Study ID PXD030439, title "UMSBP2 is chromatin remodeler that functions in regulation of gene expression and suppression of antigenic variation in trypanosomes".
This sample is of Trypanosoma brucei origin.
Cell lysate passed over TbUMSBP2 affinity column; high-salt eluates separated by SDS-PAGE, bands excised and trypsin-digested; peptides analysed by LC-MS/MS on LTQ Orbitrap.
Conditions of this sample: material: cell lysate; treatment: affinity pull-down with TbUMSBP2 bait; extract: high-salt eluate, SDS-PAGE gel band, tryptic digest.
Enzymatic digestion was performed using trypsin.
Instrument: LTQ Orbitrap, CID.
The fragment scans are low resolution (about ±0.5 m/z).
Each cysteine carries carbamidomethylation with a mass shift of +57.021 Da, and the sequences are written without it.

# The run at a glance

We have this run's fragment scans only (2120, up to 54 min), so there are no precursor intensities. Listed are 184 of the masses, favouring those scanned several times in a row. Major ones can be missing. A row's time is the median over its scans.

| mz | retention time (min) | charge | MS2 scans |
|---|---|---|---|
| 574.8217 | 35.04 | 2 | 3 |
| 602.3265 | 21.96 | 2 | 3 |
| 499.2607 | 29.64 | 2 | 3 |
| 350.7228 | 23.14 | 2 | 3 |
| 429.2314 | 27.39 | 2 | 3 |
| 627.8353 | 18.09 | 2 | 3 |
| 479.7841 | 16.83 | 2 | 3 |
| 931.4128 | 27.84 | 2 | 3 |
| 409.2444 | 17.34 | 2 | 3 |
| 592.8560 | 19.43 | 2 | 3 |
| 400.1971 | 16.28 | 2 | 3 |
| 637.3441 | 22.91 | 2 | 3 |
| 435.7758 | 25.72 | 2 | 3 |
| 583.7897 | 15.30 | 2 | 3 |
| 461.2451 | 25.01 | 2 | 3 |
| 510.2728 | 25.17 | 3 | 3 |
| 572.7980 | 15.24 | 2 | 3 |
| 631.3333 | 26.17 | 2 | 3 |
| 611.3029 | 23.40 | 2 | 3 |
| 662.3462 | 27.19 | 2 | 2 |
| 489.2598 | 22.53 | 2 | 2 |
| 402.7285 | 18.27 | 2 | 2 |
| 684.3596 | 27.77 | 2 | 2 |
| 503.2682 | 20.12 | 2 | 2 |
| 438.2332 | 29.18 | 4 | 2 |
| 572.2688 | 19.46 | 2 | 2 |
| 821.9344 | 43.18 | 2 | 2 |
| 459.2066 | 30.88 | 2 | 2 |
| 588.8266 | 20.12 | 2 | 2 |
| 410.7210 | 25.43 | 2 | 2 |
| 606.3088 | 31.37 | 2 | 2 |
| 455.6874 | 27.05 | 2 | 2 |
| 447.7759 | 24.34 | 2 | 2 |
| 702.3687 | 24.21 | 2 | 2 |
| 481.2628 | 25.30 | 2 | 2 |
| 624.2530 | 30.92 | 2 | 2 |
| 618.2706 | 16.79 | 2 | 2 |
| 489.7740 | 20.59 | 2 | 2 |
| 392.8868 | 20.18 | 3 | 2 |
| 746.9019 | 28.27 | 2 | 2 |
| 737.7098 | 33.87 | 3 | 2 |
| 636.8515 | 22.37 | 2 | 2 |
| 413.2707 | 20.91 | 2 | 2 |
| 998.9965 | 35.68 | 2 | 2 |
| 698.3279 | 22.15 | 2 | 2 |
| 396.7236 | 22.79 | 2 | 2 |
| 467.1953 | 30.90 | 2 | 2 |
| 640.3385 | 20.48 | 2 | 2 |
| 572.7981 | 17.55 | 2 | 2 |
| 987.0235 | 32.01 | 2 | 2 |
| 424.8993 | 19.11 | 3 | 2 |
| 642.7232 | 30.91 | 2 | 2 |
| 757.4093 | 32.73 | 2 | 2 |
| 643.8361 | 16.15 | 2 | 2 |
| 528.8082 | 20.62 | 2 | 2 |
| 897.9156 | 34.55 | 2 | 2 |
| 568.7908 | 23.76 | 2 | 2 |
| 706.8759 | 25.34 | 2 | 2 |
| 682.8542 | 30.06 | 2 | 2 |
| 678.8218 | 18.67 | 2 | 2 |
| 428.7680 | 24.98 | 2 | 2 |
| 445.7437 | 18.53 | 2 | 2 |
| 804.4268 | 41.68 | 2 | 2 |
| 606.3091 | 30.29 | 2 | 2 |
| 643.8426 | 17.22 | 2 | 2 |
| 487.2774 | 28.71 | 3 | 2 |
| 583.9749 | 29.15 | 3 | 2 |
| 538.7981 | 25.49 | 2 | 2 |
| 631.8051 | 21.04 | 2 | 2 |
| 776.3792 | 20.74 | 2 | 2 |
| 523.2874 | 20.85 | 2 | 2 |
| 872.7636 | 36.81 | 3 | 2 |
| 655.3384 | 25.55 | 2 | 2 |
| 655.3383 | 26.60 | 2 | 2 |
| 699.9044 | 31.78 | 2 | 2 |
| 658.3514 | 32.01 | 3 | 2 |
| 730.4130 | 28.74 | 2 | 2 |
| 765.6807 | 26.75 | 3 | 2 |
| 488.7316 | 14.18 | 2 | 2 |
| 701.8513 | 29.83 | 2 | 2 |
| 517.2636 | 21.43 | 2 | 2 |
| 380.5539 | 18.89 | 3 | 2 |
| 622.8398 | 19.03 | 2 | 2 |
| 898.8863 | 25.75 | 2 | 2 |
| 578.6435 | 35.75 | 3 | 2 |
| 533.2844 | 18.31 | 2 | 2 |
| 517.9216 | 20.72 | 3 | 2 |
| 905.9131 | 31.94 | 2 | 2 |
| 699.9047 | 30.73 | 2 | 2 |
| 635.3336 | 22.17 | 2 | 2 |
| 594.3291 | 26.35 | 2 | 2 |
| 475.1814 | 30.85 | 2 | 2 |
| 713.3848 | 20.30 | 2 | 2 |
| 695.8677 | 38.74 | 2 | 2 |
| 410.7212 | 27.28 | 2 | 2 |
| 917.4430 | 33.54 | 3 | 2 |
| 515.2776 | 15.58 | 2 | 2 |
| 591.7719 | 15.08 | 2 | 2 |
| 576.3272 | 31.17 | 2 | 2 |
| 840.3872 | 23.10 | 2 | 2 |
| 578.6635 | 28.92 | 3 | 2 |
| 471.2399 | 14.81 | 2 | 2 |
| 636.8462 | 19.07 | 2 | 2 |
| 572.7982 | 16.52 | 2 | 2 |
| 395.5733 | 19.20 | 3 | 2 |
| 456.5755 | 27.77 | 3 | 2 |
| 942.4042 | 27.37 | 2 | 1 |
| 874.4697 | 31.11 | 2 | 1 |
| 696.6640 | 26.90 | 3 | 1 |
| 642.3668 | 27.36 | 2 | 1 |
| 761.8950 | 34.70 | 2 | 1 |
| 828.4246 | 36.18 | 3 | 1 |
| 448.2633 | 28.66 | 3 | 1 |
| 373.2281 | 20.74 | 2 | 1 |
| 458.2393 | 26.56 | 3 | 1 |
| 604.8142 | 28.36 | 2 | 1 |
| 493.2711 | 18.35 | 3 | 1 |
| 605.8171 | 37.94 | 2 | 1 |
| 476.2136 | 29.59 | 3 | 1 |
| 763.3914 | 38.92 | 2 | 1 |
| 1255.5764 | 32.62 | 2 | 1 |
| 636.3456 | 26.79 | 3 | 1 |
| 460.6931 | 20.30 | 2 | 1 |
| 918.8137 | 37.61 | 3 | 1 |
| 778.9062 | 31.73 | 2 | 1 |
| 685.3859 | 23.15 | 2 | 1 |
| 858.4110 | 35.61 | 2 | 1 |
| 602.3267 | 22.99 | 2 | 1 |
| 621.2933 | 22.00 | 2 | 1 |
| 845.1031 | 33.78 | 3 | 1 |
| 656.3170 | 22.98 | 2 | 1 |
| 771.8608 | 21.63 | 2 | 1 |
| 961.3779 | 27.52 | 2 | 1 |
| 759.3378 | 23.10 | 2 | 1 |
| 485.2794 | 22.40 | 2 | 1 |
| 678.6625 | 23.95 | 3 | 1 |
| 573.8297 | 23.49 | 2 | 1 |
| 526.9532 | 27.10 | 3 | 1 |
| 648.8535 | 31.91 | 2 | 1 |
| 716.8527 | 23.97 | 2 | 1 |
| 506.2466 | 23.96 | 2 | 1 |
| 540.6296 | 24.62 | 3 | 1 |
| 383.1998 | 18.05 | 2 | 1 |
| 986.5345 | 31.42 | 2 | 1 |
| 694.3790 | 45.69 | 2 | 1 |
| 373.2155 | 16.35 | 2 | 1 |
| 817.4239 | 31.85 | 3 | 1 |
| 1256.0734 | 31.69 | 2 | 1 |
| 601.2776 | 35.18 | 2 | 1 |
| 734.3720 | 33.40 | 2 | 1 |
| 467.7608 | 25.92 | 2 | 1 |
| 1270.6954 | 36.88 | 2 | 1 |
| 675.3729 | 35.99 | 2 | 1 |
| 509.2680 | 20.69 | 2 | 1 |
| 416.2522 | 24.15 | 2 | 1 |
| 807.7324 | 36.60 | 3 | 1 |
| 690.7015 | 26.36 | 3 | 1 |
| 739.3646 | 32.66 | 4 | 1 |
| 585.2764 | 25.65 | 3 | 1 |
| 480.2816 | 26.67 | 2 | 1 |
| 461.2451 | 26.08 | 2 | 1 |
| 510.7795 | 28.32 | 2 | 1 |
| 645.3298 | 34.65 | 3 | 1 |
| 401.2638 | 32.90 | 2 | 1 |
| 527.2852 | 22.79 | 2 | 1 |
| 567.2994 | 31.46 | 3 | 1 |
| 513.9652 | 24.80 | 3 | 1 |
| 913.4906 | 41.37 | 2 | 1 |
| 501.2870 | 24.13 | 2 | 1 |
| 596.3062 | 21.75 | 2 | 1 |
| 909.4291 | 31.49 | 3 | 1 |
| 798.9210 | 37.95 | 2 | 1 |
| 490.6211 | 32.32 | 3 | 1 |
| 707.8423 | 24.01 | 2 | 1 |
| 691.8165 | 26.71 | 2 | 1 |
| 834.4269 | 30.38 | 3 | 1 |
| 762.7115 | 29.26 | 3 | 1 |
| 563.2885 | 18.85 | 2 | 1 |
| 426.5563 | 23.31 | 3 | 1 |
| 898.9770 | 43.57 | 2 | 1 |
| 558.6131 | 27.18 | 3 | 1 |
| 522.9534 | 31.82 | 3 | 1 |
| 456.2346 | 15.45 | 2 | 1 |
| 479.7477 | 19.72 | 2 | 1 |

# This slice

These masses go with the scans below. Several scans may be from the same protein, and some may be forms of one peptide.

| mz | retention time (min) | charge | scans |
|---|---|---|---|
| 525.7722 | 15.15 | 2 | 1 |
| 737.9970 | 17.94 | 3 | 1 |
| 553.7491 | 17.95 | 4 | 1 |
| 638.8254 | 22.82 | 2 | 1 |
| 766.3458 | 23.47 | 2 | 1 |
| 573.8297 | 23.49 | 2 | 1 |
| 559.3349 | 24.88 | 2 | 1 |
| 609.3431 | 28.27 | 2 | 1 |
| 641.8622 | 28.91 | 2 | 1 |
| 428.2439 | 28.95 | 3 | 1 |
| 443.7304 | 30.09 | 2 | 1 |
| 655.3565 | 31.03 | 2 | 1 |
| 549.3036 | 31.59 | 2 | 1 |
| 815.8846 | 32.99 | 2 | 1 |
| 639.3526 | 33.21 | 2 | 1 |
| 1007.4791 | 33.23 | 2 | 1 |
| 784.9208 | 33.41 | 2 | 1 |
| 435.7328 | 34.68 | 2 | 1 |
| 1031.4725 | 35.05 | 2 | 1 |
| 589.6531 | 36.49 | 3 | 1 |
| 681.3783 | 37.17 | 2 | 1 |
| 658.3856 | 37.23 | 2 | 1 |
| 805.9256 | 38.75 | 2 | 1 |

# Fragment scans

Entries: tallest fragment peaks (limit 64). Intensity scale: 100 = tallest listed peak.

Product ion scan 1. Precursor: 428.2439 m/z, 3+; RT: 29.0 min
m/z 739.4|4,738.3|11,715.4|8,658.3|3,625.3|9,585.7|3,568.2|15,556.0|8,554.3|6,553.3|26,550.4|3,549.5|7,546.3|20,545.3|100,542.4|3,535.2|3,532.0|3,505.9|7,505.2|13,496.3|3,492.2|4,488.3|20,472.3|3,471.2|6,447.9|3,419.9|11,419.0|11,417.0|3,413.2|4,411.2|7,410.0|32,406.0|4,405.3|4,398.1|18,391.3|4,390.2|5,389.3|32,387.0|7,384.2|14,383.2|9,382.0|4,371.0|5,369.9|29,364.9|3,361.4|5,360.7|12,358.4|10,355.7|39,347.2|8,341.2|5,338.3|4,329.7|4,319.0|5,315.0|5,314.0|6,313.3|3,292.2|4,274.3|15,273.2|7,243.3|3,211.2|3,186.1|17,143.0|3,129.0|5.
Peptide matches:
1. GKDGPLGIGVDVR 0.99
Protein: DNA sliding clamp PCNA (Tb09.160.3710, Q38F34)
Peak annotations:
y5: 545.3
y3: 389.3
b8²⁺: 369.9
y4: 488.3
y5+i: 546.3
b9²⁺: 398.1
b2: 186.1
y2: 274.3
b6: 568.2
b11²⁺: 505.2
b8-H2O²⁺: 360.7
b8: 738.3
y7²⁺: 358.4
b7: 625.3
y7: 715.4
y3+i: 390.2
b4-NH3: 341.2
b8+i: 739.4
y6²⁺: 329.7
b10²⁺: 447.9
y6: 658.3
b7²⁺: 313.3

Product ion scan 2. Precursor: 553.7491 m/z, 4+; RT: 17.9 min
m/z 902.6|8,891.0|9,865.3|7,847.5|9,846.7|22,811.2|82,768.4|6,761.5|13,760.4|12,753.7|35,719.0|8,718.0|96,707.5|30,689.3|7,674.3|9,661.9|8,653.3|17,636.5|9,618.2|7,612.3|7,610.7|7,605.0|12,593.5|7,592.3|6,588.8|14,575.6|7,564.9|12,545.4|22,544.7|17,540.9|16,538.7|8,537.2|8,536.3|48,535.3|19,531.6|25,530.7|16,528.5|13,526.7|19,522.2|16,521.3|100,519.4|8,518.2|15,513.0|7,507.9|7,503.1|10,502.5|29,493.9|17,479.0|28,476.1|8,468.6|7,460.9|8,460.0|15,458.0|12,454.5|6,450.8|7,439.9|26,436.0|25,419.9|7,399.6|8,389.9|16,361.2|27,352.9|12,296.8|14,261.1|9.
Peptide matches:
1. SKGESDVKTEDEEADACSVR 0.99
Protein: DNA sliding clamp PCNA (Tb09.160.3710, Q38F34)
Peak annotations:
y4: 521.3
b13²⁺: 718.0
b15²⁺: 811.2
b14²⁺: 753.7
y6: 707.5
y3: 361.2
b16²⁺: 846.7
b12²⁺: 653.3
y7²⁺: 389.9
y4+i: 522.2
y5²⁺: 296.8
b11²⁺: 588.8
y7-H2O: 760.4
y6-H2O: 689.3
y8²⁺: 454.5
y5: 592.3

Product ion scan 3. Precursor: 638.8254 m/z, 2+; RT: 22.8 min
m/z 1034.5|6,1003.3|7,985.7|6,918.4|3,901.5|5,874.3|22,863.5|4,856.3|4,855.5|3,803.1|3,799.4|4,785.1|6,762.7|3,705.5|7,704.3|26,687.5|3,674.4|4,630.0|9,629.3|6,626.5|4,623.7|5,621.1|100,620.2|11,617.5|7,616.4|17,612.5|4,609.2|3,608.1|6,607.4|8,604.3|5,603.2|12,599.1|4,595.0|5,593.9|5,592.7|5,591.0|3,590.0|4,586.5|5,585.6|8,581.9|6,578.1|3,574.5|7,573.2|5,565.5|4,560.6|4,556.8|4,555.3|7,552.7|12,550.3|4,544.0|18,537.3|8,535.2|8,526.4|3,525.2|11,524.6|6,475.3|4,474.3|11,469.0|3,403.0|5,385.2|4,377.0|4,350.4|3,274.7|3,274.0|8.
Peptide matches:
1. ATTEGLTEAEVR 0.99
Protein: Serine/threonine-protein phosphatase PP1(4.8) (P23733)
Peak annotations:
y6: 704.3
y8 or b9: 874.3
y5: 603.2
y10²⁺: 552.7
y4: 474.3
precursor-H2O²⁺: 630.0
b3 or y2: 274.0
b6-H2O: 555.3
y6+i: 705.5
y5+i: 604.3
b6: 573.2
y4+i: 475.3
y7-H2O: 799.4
b8: 803.1

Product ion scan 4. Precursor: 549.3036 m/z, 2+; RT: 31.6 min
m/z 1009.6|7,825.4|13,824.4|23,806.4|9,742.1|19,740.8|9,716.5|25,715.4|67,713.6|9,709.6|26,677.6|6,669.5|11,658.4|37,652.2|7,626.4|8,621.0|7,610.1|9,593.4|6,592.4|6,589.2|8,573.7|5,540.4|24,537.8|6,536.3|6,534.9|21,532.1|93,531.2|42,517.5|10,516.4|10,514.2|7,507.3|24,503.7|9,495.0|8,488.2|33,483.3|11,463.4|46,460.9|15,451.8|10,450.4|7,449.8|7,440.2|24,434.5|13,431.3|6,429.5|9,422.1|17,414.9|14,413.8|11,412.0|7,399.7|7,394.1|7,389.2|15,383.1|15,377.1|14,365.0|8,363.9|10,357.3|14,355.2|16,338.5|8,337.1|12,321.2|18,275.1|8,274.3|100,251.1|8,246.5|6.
Against scan 1, this peptide measures about 185.12 Da lighter. Shared peaks include that scan's y2, y3, y4, y6 and y7. Shifted by that mass: that scan's b6 to 383.1 (b4 here), b7 to 440.2 (b5 here).
Peptide matches:
1. DGPLGIGVDVR 0.99
Protein: DNA sliding clamp PCNA (Tb09.160.3710, Q38F34)
Peak annotations:
y2: 274.3
y7: 715.4
y9²⁺: 463.4
y6: 658.4
y4: 488.2
y7+i: 716.5
b5: 440.2
precursor-H2O²⁺: 540.4
b9: 824.4
a4: 355.2
y3: 389.2
b4: 383.1
y8²⁺: 414.9
b9+i: 825.4
b9-H2O: 806.4
b7-H2O: 592.4
b6-NH3: 536.3

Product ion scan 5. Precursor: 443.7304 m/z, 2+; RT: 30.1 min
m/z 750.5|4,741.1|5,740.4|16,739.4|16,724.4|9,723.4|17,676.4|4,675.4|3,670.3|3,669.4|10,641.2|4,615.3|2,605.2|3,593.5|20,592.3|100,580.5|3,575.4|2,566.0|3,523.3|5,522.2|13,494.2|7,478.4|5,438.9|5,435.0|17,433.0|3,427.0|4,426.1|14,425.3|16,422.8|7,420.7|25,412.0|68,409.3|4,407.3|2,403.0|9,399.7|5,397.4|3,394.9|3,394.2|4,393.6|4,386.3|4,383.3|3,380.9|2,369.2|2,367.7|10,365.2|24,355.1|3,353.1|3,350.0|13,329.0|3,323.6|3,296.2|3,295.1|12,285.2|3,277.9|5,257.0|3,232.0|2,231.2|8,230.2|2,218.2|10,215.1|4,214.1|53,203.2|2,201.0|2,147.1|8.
Peptide matches:
1. FM[Oxidation]NIFAK 0.99
Protein: DNA sliding clamp PCNA (Tb09.160.3710, Q38F34)
Peak annotations:
y5: 592.3
y3: 365.2
y5+i: 593.5
precursor-H2O²⁺: 435.0
b6-NH3: 723.4
y6: 739.4
b4: 522.2
b2: 295.1
y2: 218.2
b5: 669.4
b6-NH3+i: 724.4
y1: 147.1
a4: 494.2
b4+i: 523.3
b3: 409.3
b5+i: 670.3
y5-NH3: 575.4

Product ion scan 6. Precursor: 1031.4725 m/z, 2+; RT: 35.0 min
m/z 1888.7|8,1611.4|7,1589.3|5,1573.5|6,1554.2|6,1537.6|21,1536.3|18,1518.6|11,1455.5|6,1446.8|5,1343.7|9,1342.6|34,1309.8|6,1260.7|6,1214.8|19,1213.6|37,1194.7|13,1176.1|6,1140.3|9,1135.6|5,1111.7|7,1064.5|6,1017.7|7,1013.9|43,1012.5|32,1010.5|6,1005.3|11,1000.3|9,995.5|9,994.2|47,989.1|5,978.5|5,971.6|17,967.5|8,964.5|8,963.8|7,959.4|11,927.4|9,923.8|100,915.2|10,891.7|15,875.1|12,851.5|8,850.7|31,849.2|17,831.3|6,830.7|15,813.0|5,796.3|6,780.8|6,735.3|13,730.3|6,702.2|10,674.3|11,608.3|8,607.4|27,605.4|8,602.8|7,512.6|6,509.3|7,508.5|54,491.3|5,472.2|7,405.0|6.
Peptide matches:
1. ESPCM[Oxidation]VEYSIDQVGYLR 0.99
Protein: DNA sliding clamp PCNA (Tb09.160.3710, Q38F34)
Peak annotations:
y15²⁺: 923.8
y4: 508.5
y10: 1213.6
y11: 1342.6
b8: 1012.5
y7: 850.7
y5: 607.4
b13-NH3: 1537.6
y10+i: 1214.8
b7: 849.2
y6: 735.3
y14²⁺: 875.1
b6-H2O: 702.2
y11+i: 1343.7
y5+i: 608.3
y7+i: 851.5
y4+i: 509.3
b12: 1455.5
b7-H2O: 831.3
y4-NH3: 491.3

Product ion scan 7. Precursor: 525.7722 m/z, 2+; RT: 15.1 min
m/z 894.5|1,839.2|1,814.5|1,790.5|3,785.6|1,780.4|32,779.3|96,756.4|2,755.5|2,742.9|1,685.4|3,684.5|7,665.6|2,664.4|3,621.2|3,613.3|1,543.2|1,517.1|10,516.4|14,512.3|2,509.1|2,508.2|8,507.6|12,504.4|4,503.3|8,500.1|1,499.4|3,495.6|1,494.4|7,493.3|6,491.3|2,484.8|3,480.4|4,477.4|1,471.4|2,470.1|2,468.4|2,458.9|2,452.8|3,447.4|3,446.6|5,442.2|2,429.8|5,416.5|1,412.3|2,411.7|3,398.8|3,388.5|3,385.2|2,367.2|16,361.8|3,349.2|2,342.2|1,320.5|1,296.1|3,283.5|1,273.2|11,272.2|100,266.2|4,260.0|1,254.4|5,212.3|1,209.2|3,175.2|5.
Peptide matches:
1. ASHAPTVDPR 0.99
Protein: DNA sliding clamp PCNA (Tb09.160.3710, Q38F34)
Peak annotations:
y2: 272.2
b8: 779.3
b8+i: 780.4
b4: 367.2
precursor-H2O²⁺: 516.4
y6: 684.5
y1: 175.2
y6+i: 685.4
b3: 296.1
b7: 664.4
b4-H2O: 349.2

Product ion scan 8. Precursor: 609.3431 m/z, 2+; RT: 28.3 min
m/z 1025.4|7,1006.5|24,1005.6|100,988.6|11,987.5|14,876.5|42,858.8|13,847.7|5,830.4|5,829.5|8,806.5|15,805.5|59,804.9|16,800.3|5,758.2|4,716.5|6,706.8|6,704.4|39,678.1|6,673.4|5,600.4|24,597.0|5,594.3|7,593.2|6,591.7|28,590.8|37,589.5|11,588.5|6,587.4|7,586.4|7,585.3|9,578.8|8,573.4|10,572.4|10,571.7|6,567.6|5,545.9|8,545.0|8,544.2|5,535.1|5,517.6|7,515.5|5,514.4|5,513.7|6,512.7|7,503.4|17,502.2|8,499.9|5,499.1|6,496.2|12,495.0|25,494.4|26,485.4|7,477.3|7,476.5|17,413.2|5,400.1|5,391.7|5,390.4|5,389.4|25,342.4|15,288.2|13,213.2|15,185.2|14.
Peptide matches:
1. IVEATDSLTLR 0.99
Protein: DNA sliding clamp PCNA (Tb09.160.3710, Q38F34)
Peak annotations:
y9: 1005.6
y7: 805.5
y8: 876.5
y6: 704.4
y9-H2O²⁺: 494.4
y3: 389.4
y9+i: 1006.5
precursor-H2O²⁺: 600.4
y9²⁺: 503.4
b3: 342.4
b2: 213.2
y7+i: 806.5
y9-H2O: 987.5
a2: 185.2
y2: 288.2
y5: 589.5
y5-NH3: 572.4
y4: 502.2
b8: 829.5
y4-NH3: 485.4
b7: 716.5
b4: 413.2
b5: 514.4
y3+i: 390.4
b8+i: 830.4

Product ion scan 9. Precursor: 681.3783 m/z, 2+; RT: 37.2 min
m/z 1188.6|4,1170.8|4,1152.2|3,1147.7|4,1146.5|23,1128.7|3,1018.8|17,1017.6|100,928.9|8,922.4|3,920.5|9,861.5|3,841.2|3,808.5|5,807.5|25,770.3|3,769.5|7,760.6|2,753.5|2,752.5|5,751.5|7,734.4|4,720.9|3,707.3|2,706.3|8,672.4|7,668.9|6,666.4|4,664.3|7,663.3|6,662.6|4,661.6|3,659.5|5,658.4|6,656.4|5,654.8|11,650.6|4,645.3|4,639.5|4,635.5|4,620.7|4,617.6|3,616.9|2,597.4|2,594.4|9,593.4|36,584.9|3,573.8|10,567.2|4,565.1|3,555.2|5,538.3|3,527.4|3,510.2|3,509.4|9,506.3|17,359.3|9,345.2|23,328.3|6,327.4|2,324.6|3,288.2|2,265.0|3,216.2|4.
Peptide matches:
1. TNEPITLSFALR 0.99
Protein: DNA sliding clamp PCNA (Tb09.160.3710, Q38F34)
Peak annotations:
y9: 1017.6
y5: 593.4
y7: 807.5
b3: 345.2
y10: 1146.5
y4: 506.3
y9+i: 1018.8
y10²⁺: 573.8
y8: 920.5
y9²⁺: 509.4
y5+i: 594.4
y3: 359.3
y6: 706.3
b7-H2O: 751.5
b7: 769.5
b5: 555.2
b6: 656.4
y7+i: 808.5
b2: 216.2
y10+i: 1147.7
b5-NH3: 538.3
b7+i: 770.3
y10-H2O: 1128.7
y2: 288.2
y6+i: 707.3

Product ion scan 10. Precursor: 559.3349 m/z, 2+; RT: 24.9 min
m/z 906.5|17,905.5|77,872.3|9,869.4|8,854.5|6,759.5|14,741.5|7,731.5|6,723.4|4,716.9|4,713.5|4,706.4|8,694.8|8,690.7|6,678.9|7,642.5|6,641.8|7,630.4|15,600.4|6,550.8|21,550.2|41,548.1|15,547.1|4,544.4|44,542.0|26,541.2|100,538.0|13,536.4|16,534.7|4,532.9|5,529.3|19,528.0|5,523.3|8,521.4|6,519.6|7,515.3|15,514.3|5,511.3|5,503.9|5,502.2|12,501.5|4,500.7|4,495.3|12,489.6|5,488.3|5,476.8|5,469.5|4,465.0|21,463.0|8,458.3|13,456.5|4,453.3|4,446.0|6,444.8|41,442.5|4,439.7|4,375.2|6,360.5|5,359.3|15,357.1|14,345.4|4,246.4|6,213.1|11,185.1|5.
Peptide matches:
1. LVSSTATVLAR 0.98
Protein: Trans-splicing factor, putative (Tb10.406.0200, Q389Q8)
Peak annotations:
b6-H2O: 541.2
y9: 905.5
precursor-H2O²⁺: 550.2
b6-H2O+i: 542.0
y9+i: 906.5
y3: 359.3
y6: 630.4
b8: 759.5
y4: 458.3
b2: 213.1
b9: 872.3
b8-H2O: 741.5
b9-H2O: 854.5
a2: 185.1
b5: 488.3
y7-H2O: 713.5

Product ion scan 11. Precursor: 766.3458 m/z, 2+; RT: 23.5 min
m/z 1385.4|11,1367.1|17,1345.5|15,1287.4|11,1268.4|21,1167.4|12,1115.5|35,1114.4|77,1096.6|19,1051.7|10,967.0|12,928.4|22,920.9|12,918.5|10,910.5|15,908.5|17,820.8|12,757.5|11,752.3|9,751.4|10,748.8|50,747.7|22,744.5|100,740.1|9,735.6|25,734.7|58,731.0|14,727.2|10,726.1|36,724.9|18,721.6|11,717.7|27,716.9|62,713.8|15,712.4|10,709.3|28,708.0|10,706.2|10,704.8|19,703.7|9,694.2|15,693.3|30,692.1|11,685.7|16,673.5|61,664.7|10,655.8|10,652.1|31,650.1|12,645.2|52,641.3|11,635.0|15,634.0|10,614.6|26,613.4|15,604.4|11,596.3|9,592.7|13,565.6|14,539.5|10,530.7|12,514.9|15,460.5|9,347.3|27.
Peptide matches: no reliable match

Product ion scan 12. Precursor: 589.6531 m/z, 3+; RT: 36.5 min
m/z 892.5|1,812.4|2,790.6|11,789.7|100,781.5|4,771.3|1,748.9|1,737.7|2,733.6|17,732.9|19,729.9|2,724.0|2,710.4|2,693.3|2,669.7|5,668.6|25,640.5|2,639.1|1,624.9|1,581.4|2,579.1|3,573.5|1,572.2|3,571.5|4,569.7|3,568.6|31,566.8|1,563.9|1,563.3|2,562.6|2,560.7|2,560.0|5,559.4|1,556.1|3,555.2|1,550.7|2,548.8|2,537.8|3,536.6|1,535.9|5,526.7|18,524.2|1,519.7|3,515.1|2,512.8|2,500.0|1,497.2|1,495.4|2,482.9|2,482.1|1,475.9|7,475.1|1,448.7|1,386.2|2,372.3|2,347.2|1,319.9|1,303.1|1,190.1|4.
Peptide matches:
1. [Acetyl]-M[Oxidation]LEAQVLHANLWKR 0.90
Protein: DNA sliding clamp PCNA (Tb09.160.3710, Q38F34)
Peak annotations:
y13²⁺: 789.7
y9²⁺: 568.6
y11²⁺: 668.6
y12²⁺ or b12²⁺: 732.9
b9²⁺ or y13³⁺: 526.7
b1: 190.1
y8²⁺: 519.7

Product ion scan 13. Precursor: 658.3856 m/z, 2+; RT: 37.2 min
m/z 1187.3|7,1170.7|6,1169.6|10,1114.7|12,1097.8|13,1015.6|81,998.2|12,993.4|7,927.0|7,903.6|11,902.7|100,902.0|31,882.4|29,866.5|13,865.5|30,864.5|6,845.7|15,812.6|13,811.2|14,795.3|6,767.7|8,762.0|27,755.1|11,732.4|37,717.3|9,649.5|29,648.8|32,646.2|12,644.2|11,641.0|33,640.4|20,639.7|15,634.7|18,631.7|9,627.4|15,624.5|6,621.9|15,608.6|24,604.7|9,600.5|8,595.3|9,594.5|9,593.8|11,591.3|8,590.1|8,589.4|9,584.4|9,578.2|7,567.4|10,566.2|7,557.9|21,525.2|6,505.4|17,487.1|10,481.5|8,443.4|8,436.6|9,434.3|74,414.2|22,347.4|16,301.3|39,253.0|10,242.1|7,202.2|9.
Peptide matches:
1. NSVLGLNLASLSK 0.99
Protein: DNA sliding clamp PCNA (Tb09.160.3710, Q38F34)
Peak annotations:
y9: 902.7
y10: 1015.6
y4: 434.3
b3: 301.3
y7: 732.4
b9-NH3: 865.5
precursor-H2O²⁺: 649.5
b9: 882.4
b4: 414.2
y11²⁺: 557.9
y5: 505.4
y3: 347.4
y8: 845.7
b9-NH3+i: 866.5
y11-NH3: 1097.8
y11: 1114.7
y9+i: 903.6
b12: 1169.6
b6-NH3: 567.4
b2: 202.2
b6: 584.4
y6-H2O: 600.5
a5: 443.4
b6-H2O: 566.2
b9-H2O: 864.5
b12+i: 1170.7

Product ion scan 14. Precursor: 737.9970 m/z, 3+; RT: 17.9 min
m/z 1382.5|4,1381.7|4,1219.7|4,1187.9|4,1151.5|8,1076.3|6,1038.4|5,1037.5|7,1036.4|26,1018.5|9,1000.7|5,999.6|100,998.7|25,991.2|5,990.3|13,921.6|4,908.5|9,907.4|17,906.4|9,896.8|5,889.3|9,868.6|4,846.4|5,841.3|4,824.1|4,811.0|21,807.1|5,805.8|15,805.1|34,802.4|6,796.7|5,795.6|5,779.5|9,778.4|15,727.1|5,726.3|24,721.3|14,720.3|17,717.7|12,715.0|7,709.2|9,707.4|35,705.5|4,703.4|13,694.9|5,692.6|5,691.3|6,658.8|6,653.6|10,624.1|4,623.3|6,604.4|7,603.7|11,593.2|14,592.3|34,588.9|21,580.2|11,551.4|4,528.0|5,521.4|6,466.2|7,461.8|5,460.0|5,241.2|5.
Same neutral mass as scan 2, at another charge and at about the same time. Shared peaks include that scan's b11²⁺, b12²⁺, b13²⁺, b15²⁺, b16²⁺, y4, y5 and y6.
Peptide matches:
1. SKGESDVKTEDEEADACSVR 0.99
Protein: DNA sliding clamp PCNA (Tb09.160.3710, Q38F34)
Peak annotations:
y6: 707.4
y14²⁺: 805.1
y5: 592.3
y9: 1036.4
y18²⁺: 998.7
b15²⁺: 811.0
b11²⁺: 588.9
y8: 907.4
y7: 778.4
y5+i: 593.2
b7: 703.4
b13²⁺: 717.7
b12²⁺: 653.6
y7+i: 779.5
y8+i: 908.5
y9-H2O: 1018.5
y10: 1151.5
y9+i: 1037.5
y4: 521.4
y12²⁺: 691.3
b16²⁺: 846.4
y12+i: 1382.5
y12: 1381.7

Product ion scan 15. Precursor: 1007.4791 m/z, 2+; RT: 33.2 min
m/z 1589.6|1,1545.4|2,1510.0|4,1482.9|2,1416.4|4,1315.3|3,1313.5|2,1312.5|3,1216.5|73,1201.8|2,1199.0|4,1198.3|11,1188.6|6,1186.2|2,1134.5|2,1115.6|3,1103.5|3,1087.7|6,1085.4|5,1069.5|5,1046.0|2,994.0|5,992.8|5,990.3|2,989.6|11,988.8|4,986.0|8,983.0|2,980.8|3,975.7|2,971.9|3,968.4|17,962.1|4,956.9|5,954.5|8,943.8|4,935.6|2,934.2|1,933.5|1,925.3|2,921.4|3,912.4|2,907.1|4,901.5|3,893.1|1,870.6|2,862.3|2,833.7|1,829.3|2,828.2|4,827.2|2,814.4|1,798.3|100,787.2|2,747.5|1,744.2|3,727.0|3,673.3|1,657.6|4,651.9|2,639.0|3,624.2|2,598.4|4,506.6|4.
Peptide matches:
1. LLEIETEAM[Oxidation]GIPEM[Oxidation]DYK 0.99
Protein: DNA sliding clamp PCNA (Tb09.160.3710, Q38F34)
Peak annotations:
y6: 798.3
b11: 1216.5
y8: 968.4
b11-H2O: 1198.3
a11: 1188.6
b10-H2O: 1085.4
b7: 828.2
y12: 1416.4
b5: 598.4
y9: 1115.6
b10: 1103.5
y11: 1315.3
b7+i: 829.3

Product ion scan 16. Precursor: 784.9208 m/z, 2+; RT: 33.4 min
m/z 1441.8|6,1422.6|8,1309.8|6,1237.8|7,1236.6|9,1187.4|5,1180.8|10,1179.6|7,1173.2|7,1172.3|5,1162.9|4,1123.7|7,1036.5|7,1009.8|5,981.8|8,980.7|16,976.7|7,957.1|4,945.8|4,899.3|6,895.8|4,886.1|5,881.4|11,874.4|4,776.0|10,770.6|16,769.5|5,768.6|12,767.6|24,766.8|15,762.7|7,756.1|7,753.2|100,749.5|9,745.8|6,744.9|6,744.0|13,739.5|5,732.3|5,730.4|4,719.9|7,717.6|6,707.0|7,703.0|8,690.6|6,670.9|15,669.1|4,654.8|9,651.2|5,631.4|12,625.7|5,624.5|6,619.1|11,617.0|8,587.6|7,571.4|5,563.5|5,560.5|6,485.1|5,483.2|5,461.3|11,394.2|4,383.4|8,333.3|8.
Peptide matches:
1. M[Oxidation]LEAQVLHANLWK 0.99
Protein: DNA sliding clamp PCNA (Tb09.160.3710, Q38F34)
Peak annotations:
y8: 980.7
y5: 631.4
b4: 461.3
b11²⁺: 619.1
y7: 881.4
precursor-H2O²⁺: 776.0
b11: 1236.6
y11²⁺: 654.8
b12: 1422.6
y8+i: 981.8
y2: 333.3
b10: 1123.7
y10: 1179.6
b11+i: 1237.8
y4: 560.5
b5-H2O: 571.4
y10-NH3: 1162.9

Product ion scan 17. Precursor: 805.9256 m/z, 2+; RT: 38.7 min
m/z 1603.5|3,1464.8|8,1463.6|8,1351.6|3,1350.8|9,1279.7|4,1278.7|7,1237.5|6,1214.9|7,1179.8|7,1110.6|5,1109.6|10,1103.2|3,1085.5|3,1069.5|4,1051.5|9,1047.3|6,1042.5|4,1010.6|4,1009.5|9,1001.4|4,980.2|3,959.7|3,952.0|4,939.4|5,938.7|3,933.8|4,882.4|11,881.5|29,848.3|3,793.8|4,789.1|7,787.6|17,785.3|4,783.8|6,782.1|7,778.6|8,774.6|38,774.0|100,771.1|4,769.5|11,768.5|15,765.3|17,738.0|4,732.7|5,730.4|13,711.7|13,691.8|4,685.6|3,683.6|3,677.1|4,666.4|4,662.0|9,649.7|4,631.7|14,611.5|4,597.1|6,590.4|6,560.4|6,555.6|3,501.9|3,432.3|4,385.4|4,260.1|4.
Against scan 16, this peptide measures about 42.01 Da heavier. The peaks in common include scan 16's y4, y7 and y10. Moved by the same mass: scan 16's b11 to 1278.7, b12 to 1464.8.
Peptide matches:
1. [Acetyl]-M[Oxidation]LEAQVLHANLWK 0.99
Protein: DNA sliding clamp PCNA (Tb09.160.3710, Q38F34)
Peak annotations:
y7: 881.5
y6: 768.5
y12²⁺: 711.7
b6: 730.4
y7+i: 882.4
b9: 1051.5
b12: 1464.8
y10: 1179.8
b11: 1278.7
y10²⁺: 590.4
y4: 560.4
b11+i: 1279.7
b3: 432.3

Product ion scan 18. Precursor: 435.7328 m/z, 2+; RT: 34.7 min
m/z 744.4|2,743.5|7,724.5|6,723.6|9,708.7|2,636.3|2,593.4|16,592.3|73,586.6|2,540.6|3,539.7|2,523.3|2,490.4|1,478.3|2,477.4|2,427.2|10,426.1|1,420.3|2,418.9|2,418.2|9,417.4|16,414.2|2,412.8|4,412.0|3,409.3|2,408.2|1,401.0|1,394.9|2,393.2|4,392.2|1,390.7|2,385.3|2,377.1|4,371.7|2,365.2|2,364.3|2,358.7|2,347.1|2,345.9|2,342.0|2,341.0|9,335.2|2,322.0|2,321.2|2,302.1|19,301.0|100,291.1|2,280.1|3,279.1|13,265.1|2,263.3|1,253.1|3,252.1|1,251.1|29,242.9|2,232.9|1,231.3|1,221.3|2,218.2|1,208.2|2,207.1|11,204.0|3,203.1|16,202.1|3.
Relative to scan 5, this peptide measures about 16.00 Da lighter. Recurring here: scan 5's y5. Moved by the same mass: that scan's b2 to 279.1, b3 to 393.2, y6 to 723.6.
Peptide matches:
1. FMNIFAK 0.99
Protein: DNA sliding clamp PCNA (Tb09.160.3710, Q38F34)
Peak annotations:
y5: 592.3
a2: 251.1
y5+i: 593.4
b2: 279.1
y6: 723.6
b3: 393.2

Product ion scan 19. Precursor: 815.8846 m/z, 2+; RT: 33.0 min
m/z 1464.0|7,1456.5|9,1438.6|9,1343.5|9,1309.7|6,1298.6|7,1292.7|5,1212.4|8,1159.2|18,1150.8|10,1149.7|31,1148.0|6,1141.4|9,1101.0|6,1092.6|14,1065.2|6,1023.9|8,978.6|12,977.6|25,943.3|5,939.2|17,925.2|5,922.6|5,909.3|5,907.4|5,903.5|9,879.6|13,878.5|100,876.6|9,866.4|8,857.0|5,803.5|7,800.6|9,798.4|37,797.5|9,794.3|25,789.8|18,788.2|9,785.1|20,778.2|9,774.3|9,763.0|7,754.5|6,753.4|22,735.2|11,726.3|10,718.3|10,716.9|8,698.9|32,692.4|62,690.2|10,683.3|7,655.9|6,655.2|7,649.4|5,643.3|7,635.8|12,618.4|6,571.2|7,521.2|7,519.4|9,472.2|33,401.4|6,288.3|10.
Peptide matches:
1. FSSCGDVGEGYALLR 0.99
Protein: DNA sliding clamp PCNA (Tb09.160.3710, Q38F34)
Peak annotations:
y8: 878.5
y6: 692.4
y4: 472.2
y13²⁺: 698.9
y11: 1149.7
y9: 977.6
b7: 753.4
y10: 1092.6
y8+i: 879.6
y9+i: 978.6
y2: 288.3
y11+i: 1150.8
b13: 1343.5
b11-H2O: 1141.4
b5-H2O: 521.2
y7-H2O: 803.5
b7+i: 754.5
y12: 1309.7
y5-NH3: 618.4
y3: 401.4
y12-NH3: 1292.7

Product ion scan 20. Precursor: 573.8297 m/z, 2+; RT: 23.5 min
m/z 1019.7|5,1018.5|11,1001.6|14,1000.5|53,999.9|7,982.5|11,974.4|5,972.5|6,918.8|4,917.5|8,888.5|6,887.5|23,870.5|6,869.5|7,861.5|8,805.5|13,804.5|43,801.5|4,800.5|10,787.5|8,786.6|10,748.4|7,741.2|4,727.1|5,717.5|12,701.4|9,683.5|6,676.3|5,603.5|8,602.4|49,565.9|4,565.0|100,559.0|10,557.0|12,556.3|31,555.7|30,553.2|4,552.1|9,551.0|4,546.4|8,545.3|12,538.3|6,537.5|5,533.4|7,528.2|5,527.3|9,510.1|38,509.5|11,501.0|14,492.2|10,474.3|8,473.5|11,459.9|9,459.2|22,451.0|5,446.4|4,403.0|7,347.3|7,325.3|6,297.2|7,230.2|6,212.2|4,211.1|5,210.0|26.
Peptide matches:
1. GATLSDRVSLK 0.99
Protein: DNA sliding clamp PCNA (Tb09.160.3710, Q38F34)
Peak annotations:
precursor-H2O²⁺: 565.0
b10: 1000.5
y5: 602.4
y7: 804.5
y9²⁺: 510.1
b9: 887.5
b10²⁺ or y9-H2O²⁺: 501.0
y7+i: 805.5
y6: 717.5
b6: 545.3
y9: 1018.5
b10-H2O: 982.5
b8: 800.5
b6-H2O: 527.3
b7: 701.4
y8: 917.5
y5+i: 603.5
b9-H2O: 869.5
y3: 347.3
b9+i: 888.5
b3: 230.2
b4-H2O: 325.3
y9+i: 1019.7
b8+i: 801.5
y4: 446.4

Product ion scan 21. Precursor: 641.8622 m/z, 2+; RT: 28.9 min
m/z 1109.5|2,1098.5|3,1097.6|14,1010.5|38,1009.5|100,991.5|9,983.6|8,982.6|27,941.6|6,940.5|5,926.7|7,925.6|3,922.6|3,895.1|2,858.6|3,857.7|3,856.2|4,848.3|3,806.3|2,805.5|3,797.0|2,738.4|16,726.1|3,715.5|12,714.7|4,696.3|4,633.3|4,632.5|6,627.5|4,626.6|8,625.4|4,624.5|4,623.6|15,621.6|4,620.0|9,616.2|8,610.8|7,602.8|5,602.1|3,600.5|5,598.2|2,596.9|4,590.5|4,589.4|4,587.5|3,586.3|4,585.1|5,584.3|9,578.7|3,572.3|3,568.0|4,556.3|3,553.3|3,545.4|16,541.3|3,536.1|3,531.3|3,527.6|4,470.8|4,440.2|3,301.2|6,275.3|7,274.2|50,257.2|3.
Same neutral mass as scan 1, at another charge and at about the same time. Shared peaks include scan 1's b7, b8, y2, y5 and y7.
Peptide matches:
1. GKDGPLGIGVDVR 0.99
Protein: DNA sliding clamp PCNA (Tb09.160.3710, Q38F34)
Peak annotations:
b11: 1009.5
y2: 274.2
b11+i: 1010.5
y10: 982.6
y5: 545.4
b8: 738.4
y11: 1097.6
y7: 715.5
b11-H2O: 991.5
y10+i: 983.6
b3: 301.2
b7: 625.4
y9: 925.6
y11+i: 1098.5
y2-NH3: 257.2

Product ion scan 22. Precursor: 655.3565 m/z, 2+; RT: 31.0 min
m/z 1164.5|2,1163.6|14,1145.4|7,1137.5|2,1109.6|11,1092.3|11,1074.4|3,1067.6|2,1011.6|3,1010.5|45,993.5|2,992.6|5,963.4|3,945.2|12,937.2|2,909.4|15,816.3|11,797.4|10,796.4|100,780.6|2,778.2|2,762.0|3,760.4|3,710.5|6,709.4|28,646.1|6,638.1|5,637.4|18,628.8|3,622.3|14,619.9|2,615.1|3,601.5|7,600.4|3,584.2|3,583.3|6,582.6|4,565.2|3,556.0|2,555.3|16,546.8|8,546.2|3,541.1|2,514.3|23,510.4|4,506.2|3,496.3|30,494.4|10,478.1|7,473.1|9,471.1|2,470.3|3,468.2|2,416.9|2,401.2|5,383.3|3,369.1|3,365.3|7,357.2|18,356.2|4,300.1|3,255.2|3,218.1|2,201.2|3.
Peptide matches:
1. SIVTLSSQEFAK 0.99
Protein: DNA sliding clamp PCNA (Tb09.160.3710, Q38F34)
Peak annotations:
y7: 796.4
y9: 1010.5
b5-H2O: 496.3
y6: 709.4
b5: 514.3
y10²⁺: 555.3
y8: 909.4
b11: 1163.6
y5: 622.3
b8: 816.3
y10: 1109.6
y7+i: 797.4
y4: 494.4
y3: 365.3
y6+i: 710.5
b6-H2O: 583.3
b4: 401.2
b3: 300.1
b6-H2O+i: 584.2
y9+i: 1011.6
b4-H2O: 383.3
y2: 218.1
b11+i: 1164.5

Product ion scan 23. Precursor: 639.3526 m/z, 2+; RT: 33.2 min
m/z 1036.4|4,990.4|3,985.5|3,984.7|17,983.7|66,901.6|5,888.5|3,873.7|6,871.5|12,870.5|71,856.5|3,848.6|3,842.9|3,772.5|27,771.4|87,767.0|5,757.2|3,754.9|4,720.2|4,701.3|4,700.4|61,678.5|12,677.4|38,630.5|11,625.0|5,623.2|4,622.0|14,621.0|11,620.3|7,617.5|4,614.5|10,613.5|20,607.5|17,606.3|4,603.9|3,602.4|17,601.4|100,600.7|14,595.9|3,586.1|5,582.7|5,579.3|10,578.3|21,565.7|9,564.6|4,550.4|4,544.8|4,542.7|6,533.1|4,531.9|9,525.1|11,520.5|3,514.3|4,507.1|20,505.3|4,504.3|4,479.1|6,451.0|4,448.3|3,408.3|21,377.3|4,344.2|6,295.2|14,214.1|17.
Peptide matches: unidentified

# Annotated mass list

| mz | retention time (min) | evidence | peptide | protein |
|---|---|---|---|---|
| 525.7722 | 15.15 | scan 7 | ASHAPTVDPR | DNA sliding clamp PCNA (Q38F34) |
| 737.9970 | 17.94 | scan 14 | SKGESDVKTEDEEADACSVR | DNA sliding clamp PCNA (Q38F34) |
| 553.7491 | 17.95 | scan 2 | SKGESDVKTEDEEADACSVR | DNA sliding clamp PCNA (Q38F34) |
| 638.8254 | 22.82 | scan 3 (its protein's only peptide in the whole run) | ATTEGLTEAEVR | Serine/threonine-protein phosphatase PP1(4.8) (P23733) (rests on one peptide) |
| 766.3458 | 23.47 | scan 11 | unassigned | - |
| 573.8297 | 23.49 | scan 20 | GATLSDRVSLK | DNA sliding clamp PCNA (Q38F34) |
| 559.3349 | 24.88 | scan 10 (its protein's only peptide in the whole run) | LVSSTATVLAR | Trans-splicing factor, putative (Q389Q8) (rests on one peptide) |
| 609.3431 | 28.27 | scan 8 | IVEATDSLTLR | DNA sliding clamp PCNA (Q38F34) |
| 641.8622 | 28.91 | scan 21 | GKDGPLGIGVDVR | DNA sliding clamp PCNA (Q38F34) |
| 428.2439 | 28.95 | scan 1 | GKDGPLGIGVDVR | DNA sliding clamp PCNA (Q38F34) |
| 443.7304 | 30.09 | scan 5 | FM[Oxidation]NIFAK | DNA sliding clamp PCNA (Q38F34) |
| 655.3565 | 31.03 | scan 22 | SIVTLSSQEFAK | DNA sliding clamp PCNA (Q38F34) |
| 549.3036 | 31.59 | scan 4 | DGPLGIGVDVR | DNA sliding clamp PCNA (Q38F34) |
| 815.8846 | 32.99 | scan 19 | FSSCGDVGEGYALLR | DNA sliding clamp PCNA (Q38F34) |
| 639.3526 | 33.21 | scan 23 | unassigned | - |
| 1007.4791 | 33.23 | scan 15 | LLEIETEAM[Oxidation]GIPEM[Oxidation]DYK | DNA sliding clamp PCNA (Q38F34) |
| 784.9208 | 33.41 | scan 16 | M[Oxidation]LEAQVLHANLWK | DNA sliding clamp PCNA (Q38F34) |
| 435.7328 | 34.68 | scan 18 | FMNIFAK | DNA sliding clamp PCNA (Q38F34) |
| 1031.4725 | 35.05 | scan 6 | ESPCM[Oxidation]VEYSIDQVGYLR | DNA sliding clamp PCNA (Q38F34) |
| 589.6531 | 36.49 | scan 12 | [Acetyl]-M[Oxidation]LEAQVLHANLWKR | DNA sliding clamp PCNA (Q38F34) |
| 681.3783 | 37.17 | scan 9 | TNEPITLSFALR | DNA sliding clamp PCNA (Q38F34) |
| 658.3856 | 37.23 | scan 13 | NSVLGLNLASLSK | DNA sliding clamp PCNA (Q38F34) |
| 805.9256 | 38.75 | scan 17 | [Acetyl]-M[Oxidation]LEAQVLHANLWK | DNA sliding clamp PCNA (Q38F34) |

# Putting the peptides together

- Scans 1, 2, 4, 5, 6, 7, 8, 9, 12, 13, 14, 15, 16, 17, 18, 19, 20, 21 and 22: 15 peptides of DNA sliding clamp PCNA (Tb09.160.3710, Q38F34). These scans cover residues 1-14, 65-77, 81-91, 118-146, 169-213, 219-261 and 265-281 of its 292 residues.